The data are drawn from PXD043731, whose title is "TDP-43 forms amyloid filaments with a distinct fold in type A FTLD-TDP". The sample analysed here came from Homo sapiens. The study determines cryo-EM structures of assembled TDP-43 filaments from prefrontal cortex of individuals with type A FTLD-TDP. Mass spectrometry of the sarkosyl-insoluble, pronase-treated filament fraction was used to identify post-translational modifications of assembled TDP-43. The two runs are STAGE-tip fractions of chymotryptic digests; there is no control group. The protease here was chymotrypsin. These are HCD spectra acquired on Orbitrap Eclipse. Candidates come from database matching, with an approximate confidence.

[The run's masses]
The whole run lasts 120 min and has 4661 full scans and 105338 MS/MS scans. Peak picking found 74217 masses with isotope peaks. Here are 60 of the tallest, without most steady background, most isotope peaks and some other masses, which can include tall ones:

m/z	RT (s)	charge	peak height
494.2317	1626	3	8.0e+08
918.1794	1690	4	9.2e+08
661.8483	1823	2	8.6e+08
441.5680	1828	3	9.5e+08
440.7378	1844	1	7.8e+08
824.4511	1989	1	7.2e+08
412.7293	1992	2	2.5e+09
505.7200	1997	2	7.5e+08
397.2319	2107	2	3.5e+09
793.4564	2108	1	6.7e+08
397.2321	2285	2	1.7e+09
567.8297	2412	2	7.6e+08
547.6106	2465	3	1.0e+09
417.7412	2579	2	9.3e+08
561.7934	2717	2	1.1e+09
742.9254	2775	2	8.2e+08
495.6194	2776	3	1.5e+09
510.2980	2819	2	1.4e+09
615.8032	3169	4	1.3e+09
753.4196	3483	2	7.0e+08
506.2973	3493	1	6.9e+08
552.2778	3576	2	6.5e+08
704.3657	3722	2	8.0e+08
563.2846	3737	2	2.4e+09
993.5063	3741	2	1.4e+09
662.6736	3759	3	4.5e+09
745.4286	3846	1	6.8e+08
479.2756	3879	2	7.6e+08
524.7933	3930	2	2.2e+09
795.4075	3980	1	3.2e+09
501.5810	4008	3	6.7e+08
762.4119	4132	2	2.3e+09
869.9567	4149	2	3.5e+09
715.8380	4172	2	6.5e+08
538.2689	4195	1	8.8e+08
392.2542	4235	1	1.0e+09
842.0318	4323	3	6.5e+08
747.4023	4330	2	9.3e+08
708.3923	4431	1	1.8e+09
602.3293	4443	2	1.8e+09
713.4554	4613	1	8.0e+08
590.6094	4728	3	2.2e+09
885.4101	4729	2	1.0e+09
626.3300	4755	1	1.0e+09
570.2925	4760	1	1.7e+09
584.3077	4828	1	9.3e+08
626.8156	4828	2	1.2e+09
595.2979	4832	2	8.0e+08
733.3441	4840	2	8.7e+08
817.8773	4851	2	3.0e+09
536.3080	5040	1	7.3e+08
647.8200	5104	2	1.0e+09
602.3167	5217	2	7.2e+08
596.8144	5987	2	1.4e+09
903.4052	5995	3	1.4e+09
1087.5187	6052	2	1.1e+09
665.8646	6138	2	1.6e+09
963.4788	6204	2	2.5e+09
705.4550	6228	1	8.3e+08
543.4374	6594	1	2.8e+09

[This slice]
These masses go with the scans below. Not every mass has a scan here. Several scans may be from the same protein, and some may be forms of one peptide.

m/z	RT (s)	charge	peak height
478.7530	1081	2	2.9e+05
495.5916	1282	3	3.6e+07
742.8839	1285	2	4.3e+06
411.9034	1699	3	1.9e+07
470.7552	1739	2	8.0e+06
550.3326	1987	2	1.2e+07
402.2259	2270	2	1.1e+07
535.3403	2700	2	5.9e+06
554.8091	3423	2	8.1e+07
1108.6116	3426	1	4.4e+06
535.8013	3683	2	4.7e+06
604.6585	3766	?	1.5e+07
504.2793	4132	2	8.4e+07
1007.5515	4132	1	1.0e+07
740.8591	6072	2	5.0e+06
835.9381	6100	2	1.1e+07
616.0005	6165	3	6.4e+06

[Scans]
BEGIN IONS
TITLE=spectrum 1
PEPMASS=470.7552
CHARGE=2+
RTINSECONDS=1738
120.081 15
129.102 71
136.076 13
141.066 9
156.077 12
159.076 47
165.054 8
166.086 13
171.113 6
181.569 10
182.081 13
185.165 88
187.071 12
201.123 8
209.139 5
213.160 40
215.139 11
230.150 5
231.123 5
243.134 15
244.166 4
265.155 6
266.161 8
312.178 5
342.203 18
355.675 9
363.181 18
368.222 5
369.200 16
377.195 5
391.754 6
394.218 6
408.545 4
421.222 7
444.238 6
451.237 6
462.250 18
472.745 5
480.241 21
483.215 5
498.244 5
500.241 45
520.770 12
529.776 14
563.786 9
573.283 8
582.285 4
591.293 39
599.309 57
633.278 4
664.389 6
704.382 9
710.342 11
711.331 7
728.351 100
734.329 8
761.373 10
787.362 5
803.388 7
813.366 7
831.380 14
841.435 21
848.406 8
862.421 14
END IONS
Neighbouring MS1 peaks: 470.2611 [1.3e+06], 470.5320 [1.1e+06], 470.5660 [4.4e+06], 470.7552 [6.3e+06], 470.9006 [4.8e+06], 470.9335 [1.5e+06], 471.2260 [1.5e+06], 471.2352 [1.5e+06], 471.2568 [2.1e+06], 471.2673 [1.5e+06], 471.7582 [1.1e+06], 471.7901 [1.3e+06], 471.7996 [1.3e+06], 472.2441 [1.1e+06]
Likeliest peptide: VLEVMGRH - secure
From: ATP-dependent 6-phosphofructokinase, liver type (PFKL, P17858) (or a close relative)
Peaks accounted for: y6 (728.351), a2 (185.165), y5 (599.309), y4 (500.241), b2 (213.160), y7 (841.435), b3 (342.203), y3 (369.200), int LE (243.134), y1 (156.077), y6-H2O (710.342), int LE-CO (215.139), y6-H2O++ (355.675), y7++ (421.222), y6-NH3 (711.331), int VMGR (444.238), y4-NH3 (483.215), y2 (312.178), y5-NH3 (582.285)

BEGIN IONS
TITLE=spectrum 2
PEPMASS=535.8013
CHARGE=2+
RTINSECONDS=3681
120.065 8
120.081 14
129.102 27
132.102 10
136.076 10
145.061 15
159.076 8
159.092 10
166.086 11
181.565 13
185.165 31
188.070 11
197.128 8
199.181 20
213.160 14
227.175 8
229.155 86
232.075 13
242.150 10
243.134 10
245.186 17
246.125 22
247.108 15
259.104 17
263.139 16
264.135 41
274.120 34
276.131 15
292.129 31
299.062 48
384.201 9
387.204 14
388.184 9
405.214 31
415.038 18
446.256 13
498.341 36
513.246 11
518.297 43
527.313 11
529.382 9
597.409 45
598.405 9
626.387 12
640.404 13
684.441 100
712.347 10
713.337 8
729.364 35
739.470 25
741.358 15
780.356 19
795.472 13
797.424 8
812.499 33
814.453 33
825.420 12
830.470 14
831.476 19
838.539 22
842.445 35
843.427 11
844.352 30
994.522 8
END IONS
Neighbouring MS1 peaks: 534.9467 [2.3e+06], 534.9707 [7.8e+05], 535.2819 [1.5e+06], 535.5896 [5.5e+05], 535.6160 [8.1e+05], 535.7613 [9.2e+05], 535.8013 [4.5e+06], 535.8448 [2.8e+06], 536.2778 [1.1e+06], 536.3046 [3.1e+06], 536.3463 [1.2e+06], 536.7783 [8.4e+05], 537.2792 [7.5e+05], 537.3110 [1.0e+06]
Likeliest peptide: SGNQSVRLPL - secure
From: ATP-dependent 6-phosphofructokinase, liver type (PFKL, P17858)
Peaks accounted for: y6 (684.441), y2 (229.155), y5 (597.409), y4 (498.341), b7 (729.364), b8 (842.445), y7 (812.499), a8 (814.453), b3 (259.104), b2 (145.061), y7-NH3 (795.472), b8-NH3 (825.420), y1 (132.102)

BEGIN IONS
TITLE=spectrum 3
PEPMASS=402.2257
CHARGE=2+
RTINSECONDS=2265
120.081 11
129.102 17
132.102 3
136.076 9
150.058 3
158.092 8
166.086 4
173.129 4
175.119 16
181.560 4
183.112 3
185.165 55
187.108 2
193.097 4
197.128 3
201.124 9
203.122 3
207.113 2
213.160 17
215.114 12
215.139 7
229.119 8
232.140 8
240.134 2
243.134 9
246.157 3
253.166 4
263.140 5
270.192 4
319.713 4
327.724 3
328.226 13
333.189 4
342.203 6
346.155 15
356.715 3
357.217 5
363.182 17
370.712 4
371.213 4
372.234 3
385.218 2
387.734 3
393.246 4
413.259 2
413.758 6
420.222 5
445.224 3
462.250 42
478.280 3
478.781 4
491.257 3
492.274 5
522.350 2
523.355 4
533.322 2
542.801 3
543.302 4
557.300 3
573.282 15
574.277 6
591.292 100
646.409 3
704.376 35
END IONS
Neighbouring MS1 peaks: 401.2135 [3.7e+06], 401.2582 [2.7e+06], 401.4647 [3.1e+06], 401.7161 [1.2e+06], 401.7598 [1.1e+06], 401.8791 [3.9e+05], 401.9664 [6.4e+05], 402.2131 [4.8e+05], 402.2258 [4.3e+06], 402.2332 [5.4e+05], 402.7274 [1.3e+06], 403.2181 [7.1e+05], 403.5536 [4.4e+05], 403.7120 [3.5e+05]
Relative to scan 1, the neutral mass is about 137.06 Da lighter. The peaks in common include scan 1's b2 and b3. Shifted by that mass: scan 1's y2 to 175.119 (y1 here), y3 to 232.140 (y2 here), y4 to 363.182 (y3 here), y5 to 462.250 (y4 here), y6 to 591.292 (y5 here).
Likeliest peptide: VLEVMGR - secure
From: ATP-dependent 6-phosphofructokinase, liver type (PFKL, P17858) (or a close relative)
Peaks accounted for: y5 (591.292), a2 (185.165), y4 (462.250), y6 (704.376), b2 (213.160), y3 (363.182), y1 (175.119), y3-NH3 (346.155), y5-H2O (573.282), y2-NH3 (215.114), int LE (243.134), int EV-CO (201.124), y1-NH3 (158.092), y2 (232.140), int EV (229.119), int LE-CO (215.139), b3 (342.203), y4-NH3 (445.224)

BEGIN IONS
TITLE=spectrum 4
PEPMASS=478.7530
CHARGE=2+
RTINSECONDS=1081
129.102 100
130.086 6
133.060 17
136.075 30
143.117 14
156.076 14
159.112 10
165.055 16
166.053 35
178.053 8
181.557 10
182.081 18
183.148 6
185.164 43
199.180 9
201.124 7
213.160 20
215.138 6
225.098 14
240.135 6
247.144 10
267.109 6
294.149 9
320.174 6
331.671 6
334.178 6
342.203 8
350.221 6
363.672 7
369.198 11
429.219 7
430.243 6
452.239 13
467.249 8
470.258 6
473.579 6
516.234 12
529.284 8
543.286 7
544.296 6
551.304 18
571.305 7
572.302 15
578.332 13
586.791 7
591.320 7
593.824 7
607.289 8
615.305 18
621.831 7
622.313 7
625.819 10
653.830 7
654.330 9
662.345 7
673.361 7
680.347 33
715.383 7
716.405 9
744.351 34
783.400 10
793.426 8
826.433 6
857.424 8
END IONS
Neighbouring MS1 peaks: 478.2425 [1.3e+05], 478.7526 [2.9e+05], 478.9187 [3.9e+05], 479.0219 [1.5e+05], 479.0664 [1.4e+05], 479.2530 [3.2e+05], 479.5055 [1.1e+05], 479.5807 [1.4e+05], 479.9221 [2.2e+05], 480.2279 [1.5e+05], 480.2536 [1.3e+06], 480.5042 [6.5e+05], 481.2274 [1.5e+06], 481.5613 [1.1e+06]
Compared with scan 1, this peptide measures about 16.00 Da heavier. The peaks in common include that scan's b2, b3, y1 and y3. Shifted by that mass, divided by the ion's charge: scan 1's y4 to 516.234, y5 to 615.305, y6 to 744.351, y7 to 857.424, y7++ to 429.219.
Likeliest peptide: VLEVM(ox)GRH - secure
From: ATP-dependent 6-phosphofructokinase, liver type (PFKL, P17858) (or a close relative)
Peaks accounted for: a2 (185.164), y6 (744.351), y6-CH4SO (680.347), b2 (213.160), y5-CH4SO (551.304), y5 (615.305), y1 (156.076), y4-CH4SO (452.239), y4 (516.234), y3 (369.198), y7-CH4SO (793.426), y7 (857.424), b3 (342.203), y7++ (429.219), y6-H2O++ (363.672)

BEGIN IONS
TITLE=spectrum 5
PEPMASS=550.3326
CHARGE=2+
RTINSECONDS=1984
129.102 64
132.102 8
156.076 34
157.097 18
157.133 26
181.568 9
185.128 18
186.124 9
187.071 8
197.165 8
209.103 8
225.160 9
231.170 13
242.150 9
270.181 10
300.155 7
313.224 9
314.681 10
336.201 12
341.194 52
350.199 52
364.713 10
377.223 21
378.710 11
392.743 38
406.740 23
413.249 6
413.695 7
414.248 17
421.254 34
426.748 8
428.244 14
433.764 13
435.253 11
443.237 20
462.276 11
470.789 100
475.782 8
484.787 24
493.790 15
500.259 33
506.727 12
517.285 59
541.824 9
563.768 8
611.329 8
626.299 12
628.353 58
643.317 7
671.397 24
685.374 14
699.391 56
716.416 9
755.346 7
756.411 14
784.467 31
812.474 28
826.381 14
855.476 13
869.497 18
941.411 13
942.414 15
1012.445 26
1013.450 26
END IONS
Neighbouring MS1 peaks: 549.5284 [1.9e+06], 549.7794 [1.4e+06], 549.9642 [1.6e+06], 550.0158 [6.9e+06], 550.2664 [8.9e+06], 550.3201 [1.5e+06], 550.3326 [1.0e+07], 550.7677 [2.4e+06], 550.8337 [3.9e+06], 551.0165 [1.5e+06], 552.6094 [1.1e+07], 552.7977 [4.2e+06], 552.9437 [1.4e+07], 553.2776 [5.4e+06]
Likeliest peptide: RASGAGKAIGVL - secure
From: ATP-dependent 6-phosphofructokinase, liver type (PFKL, P17858)
Peaks accounted for: b7 (628.353), b8 (699.391), b8-H2O++ (341.194), b8++ (350.199), b6 (500.259), b9 (812.474), b11++ (484.787), a8 (671.397), b9++ (406.740), b5 (443.237), b10 (869.497), y2 (231.170), b10++ (435.253), y3-H2O (270.181), b7++ (314.681), int AIG (242.150), int KAI (313.224), precursor-NH3++ (541.824), y1 (132.102), b7-NH3 (611.329), b11-H2O++ (475.782)

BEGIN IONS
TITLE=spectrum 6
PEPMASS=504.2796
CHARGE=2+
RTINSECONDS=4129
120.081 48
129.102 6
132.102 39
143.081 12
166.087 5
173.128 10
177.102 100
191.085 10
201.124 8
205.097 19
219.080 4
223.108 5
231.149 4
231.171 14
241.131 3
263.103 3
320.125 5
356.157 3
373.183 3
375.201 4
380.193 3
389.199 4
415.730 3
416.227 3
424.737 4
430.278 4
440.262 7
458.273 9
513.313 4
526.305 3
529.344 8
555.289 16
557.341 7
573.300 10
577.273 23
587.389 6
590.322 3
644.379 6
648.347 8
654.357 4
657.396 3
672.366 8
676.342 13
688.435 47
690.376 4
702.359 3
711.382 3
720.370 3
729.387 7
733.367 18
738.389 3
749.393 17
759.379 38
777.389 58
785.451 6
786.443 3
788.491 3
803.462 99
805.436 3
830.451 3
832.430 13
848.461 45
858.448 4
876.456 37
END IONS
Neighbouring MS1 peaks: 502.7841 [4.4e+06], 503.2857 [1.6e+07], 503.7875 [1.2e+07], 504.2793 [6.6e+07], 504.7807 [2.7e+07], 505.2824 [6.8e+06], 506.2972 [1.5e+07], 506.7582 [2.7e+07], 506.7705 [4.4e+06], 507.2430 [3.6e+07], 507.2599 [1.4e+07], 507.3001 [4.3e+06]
Likeliest peptide: GFDTRVTVL - secure
From: ATP-dependent 6-phosphofructokinase, liver type (PFKL, P17858)
Peaks accounted for: a2 (177.102), y7 (803.462), b7 (777.389), F immonium (120.081), y6 (688.435), a8 (848.461), y1 (132.102), b7-H2O (759.379), b8 (876.456), b5 (577.273), b2 (205.097), a7 (749.393), y2 (231.171), b6 (676.342), int VT-CO (173.128), int TRVT (458.273), a6 (648.347), int VT (201.124), y7-H2O (785.451), y5 (587.389), b3 (320.125), b8-H2O (858.448), b7++ (389.199), int DTR (373.183), y7-NH3 (786.443), b7-H2O++ (380.193), int FD (263.103)

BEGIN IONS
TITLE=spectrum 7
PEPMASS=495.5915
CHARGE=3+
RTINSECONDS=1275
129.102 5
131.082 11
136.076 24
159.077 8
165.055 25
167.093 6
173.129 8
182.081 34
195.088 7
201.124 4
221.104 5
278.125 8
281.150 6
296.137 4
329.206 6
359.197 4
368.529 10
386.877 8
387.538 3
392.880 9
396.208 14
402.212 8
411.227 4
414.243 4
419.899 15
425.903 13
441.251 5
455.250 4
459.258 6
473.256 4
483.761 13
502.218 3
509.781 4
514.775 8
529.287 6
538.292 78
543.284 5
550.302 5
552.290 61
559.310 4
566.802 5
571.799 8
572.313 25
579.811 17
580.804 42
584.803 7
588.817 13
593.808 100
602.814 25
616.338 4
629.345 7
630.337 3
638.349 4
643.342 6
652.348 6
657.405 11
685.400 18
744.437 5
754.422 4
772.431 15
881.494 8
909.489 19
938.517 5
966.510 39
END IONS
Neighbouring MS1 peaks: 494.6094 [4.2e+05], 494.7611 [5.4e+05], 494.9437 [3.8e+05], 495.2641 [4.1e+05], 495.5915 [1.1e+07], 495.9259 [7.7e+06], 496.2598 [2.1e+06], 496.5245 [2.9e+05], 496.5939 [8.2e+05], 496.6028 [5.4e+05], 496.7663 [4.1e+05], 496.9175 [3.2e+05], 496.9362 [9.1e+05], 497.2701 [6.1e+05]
Likeliest peptide: SAVRTGISHGHTVY - secure
From: ATP-dependent 6-phosphofructokinase, liver type (PFKL, P17858)
Peaks accounted for: b12-H2O++ (593.808), b11++ (552.290), b10 (966.510), y1 (182.081), b12++ (602.814), b6 (572.313), Y immonium (136.076), b9 (909.489), b7 (685.400), b8 (772.431), b10++ (483.761), a2 (131.082), a7 (657.405), int IS-CO (173.129), a9 (881.494), b2 (159.077), int GHT-H2O (278.125), int HG (195.088), b13-H2O++ (643.342), b13++ (652.348), int HG-CO (167.093), y2 (281.150), a10 (938.517), b11-H2O++ (543.284), a8 (744.437), b9++ (455.250), b4 (414.243), b8-H2O (754.422), int IS (201.124), int GHT (296.137)

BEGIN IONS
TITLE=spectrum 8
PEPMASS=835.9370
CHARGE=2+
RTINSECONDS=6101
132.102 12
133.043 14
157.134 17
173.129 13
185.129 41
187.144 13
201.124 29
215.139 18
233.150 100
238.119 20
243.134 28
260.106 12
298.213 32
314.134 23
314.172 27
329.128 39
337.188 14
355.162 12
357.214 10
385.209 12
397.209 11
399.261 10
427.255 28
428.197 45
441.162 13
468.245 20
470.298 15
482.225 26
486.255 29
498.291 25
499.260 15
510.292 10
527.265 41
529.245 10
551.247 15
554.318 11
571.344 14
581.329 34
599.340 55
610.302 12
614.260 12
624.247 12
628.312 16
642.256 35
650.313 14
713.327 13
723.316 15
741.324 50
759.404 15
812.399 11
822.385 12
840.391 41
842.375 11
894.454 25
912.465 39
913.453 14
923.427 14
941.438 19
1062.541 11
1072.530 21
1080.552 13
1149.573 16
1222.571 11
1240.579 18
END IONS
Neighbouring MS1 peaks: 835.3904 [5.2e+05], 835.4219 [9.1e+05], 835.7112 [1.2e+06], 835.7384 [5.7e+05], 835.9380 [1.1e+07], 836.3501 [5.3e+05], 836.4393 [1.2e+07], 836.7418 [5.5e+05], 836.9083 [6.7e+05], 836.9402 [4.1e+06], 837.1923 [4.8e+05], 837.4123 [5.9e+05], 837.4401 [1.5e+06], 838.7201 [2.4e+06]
Likeliest peptide: ALLEATPDTPAC(cam)VVTL - secure
From: ATP-dependent 6-phosphofructokinase, liver type (PFKL, P17858)
Peaks accounted for: y2 (233.150), b6 (599.340), int PAC(cam)V (428.197), b2 (185.129), int PAC(cam)VV (527.265), int PAC(cam) (329.128), b9 (912.465), int PDTPAC(cam) (642.256), b6-H2O (581.329), b3 (298.213), b4 (427.255), int LEA (314.172), int PDTPA (482.225), b9-H2O (894.454), b5 (498.291), int TPD (314.134), y10 (1072.530), y2-H2O (215.139), b12 (1240.579), a2 (157.134), int PAC(cam)VVT (628.312), a5 (470.298), y7 (759.404), a6 (571.344), C(cam) immonium (133.043), b11 (1080.552), y1 (132.102), b11-H2O (1062.541), b12-H2O (1222.571), a4 (399.261)

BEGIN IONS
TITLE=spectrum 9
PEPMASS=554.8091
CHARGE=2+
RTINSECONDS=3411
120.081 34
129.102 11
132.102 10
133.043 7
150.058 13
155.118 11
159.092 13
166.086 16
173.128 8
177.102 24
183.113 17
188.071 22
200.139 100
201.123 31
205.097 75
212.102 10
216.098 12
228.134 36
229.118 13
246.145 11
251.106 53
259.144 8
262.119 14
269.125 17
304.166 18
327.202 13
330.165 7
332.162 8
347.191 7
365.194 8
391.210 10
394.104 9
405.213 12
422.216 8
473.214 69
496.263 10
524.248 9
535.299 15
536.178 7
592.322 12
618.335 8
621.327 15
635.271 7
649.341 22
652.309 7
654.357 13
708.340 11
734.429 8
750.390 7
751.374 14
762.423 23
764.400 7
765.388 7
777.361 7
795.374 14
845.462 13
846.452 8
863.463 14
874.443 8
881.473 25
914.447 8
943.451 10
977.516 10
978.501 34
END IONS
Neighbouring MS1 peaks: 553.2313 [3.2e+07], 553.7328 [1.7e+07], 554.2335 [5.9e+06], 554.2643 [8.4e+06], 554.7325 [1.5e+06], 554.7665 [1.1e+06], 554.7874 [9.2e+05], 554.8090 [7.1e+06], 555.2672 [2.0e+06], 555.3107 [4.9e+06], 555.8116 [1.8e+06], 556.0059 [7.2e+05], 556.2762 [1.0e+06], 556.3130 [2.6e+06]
Likeliest peptide: NLVQHGITNL - secure
From: ATP-dependent 6-phosphofructokinase, liver type (PFKL, P17858)
Peaks accounted for: a2 (200.139), b2 (228.134), b7 (762.423), b6 (649.341), b8 (863.463), b8-H2O (845.462), y6 (654.357), b3 (327.202), y2-NH3 (229.118), b5 (592.322), y2 (246.145), b9 (977.516), y1 (132.102), b8-NH3 (846.452), int VQH (365.194), a7 (734.429), int VQHG (422.216), y3 (347.191), y7-NH3 (765.388), y3-NH3 (330.165), y7-H2O (764.400)

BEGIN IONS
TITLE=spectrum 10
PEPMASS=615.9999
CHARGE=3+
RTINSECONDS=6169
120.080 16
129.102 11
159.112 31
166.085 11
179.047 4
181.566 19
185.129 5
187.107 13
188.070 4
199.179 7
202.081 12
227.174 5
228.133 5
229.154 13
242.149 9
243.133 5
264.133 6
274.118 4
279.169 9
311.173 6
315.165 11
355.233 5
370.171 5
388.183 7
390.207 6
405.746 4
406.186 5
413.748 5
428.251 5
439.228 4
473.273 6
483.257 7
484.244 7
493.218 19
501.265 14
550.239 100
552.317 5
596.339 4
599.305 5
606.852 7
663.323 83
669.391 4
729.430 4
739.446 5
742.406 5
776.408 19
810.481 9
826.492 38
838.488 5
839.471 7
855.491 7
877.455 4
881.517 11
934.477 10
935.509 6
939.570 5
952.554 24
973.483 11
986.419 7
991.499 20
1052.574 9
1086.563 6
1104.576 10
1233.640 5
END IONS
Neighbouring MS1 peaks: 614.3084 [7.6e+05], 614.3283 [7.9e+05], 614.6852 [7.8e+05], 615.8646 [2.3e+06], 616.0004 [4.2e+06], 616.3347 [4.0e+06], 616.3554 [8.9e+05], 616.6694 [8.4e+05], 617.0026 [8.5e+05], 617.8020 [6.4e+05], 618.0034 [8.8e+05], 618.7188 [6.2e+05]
Likeliest peptide: SVSNIIQLGGTIIGSARC(cam) - secure
From: ATP-dependent 6-phosphofructokinase, liver type (PFKL, P17858)
Peaks accounted for: y5 (550.239), y6 (663.323), a2 (159.112), y10 (991.499), y7 (776.408), y4 (493.218), b5 (501.265), b2 (187.107), int SN (202.081), y10-H2O (973.483), int SNI (315.165), y11 (1104.576), y9 (934.477), b11-H2O (1052.574), int IQ (242.149), b5-H2O (483.257), b5-NH3 (484.244), int II-CO (199.179), b8 (855.491), b4 (388.183), y11-H2O (1086.563), a5 (473.273), int NI (228.133), int II (227.174), int IIQ (355.233), y3 (406.186), b4-H2O (370.171), b7 (742.406), int SNII (428.251), b6-H2O (596.339), y8 (877.455), y1 (179.047), y8++ (439.228)

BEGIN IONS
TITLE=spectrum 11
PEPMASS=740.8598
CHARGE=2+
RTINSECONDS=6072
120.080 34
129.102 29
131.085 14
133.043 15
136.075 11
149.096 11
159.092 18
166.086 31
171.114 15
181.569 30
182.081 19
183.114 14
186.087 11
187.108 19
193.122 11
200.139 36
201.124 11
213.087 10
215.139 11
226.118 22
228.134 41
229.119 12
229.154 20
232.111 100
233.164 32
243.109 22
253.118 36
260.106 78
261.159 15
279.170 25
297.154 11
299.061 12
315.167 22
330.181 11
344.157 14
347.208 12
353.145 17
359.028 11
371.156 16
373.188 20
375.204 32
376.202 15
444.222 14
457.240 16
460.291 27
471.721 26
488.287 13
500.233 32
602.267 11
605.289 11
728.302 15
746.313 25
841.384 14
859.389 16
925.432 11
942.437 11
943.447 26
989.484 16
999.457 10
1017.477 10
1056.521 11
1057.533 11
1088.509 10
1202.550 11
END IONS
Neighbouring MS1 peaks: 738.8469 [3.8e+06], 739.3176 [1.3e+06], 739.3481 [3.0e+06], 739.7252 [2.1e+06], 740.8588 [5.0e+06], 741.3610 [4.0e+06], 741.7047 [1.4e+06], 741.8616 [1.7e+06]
Likeliest peptide: C(cam)VIGGDGSLTGANIF - uncertain or C(cam)VIGGDGSLTGANLF - uncertain
From: ATP-dependent 6-phosphofructokinase, liver type (PFKL, P17858) (or a close relative)
Peaks accounted for, assuming the first: a2 (232.111), b2 (260.106), int IGG (228.134), F immonium (120.080), y3-H2O (375.204), y1 (166.086), y2 (279.170), b8 (746.313), int GAN (243.109), b3 (373.188), b9 (859.389), a1 (133.043), b8-H2O (728.302), y2-H2O (261.159), int TGAN (344.157), b9-H2O (841.384), b10-H2O (942.437), b13 (1202.550), y6-NH3 (605.289), b6 (602.267), b11 (1017.477), b12 (1088.509), b11-H2O (999.457)

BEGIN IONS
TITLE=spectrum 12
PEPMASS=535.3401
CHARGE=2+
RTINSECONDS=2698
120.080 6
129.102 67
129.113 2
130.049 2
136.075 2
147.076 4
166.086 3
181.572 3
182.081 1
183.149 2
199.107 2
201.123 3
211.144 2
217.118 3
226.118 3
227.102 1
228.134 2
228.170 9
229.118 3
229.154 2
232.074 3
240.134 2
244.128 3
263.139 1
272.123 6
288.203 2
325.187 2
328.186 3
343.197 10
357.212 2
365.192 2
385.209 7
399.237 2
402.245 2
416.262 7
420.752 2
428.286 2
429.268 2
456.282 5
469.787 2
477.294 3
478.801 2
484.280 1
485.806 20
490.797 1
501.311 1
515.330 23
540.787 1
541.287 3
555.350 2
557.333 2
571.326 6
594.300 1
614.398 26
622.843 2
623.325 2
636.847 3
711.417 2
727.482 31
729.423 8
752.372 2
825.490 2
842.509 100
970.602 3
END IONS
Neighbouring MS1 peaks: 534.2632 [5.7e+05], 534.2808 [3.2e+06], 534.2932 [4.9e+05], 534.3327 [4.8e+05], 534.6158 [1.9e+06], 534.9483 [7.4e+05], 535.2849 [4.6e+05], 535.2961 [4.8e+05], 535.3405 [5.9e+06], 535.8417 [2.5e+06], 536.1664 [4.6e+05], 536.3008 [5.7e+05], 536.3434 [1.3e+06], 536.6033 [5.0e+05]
Likeliest peptide: VKDLVVQRL - secure
From: ATP-dependent 6-phosphofructokinase, liver type (PFKL, P17858)
Peaks accounted for: y7 (842.509), y6 (727.482), y5 (614.398), y4 (515.330), y8++ (485.806), b3 (343.197), b2 (228.170), y3 (416.262), b4 (456.282), int DLV (328.186), int DL (229.118), y8 (970.602), int KD (244.128), int DL-CO (201.123), y8-NH3++ (477.294), int KDL (357.212), a4 (428.286), y7-NH3 (825.490), y2 (288.203), R immonium (129.113), y3-NH3 (399.237), b5 (555.350), b3-H2O (325.187), int VQ (228.134), b2-NH3 (211.144)

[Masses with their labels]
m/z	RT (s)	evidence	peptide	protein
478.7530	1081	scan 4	VLEVM(ox)GRH	PFKL (or a close relative)
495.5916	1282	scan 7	SAVRTGISHGHTVY	PFKL
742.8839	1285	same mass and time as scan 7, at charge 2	SAVRTGISHGHTVY	PFKL
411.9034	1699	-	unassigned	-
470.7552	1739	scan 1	VLEVMGRH	PFKL (or a close relative)
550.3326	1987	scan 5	RASGAGKAIGVL	PFKL
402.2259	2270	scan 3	VLEVMGR	PFKL (or a close relative)
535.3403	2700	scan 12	VKDLVVQRL	PFKL
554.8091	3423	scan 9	NLVQHGITNL	PFKL
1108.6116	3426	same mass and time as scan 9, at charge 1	NLVQHGITNL	PFKL
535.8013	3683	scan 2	SGNQSVRLPL	PFKL
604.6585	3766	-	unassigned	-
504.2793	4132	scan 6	GFDTRVTVL	PFKL
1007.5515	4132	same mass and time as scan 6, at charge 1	GFDTRVTVL	PFKL
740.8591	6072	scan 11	C(cam)VIGGDGSLTGANIF (I or L uncertain)	PFKL (or a close relative)
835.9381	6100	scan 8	ALLEATPDTPAC(cam)VVTL	PFKL
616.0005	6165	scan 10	SVSNIIQLGGTIIGSARC(cam)	PFKL

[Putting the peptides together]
- Scans 1, 2, 3, 4, 5, 6, 7, 8, 9, 10, 11 and 12: 11 peptides of ATP-dependent 6-phosphofructokinase, liver type (PFKL, P17858). These scans cover residues 10-21, 72-89, 104-128, 204-211, 279-296, 323-348 and 420-433 of its 780 residues. 3 of the peptides could also come from a close relative.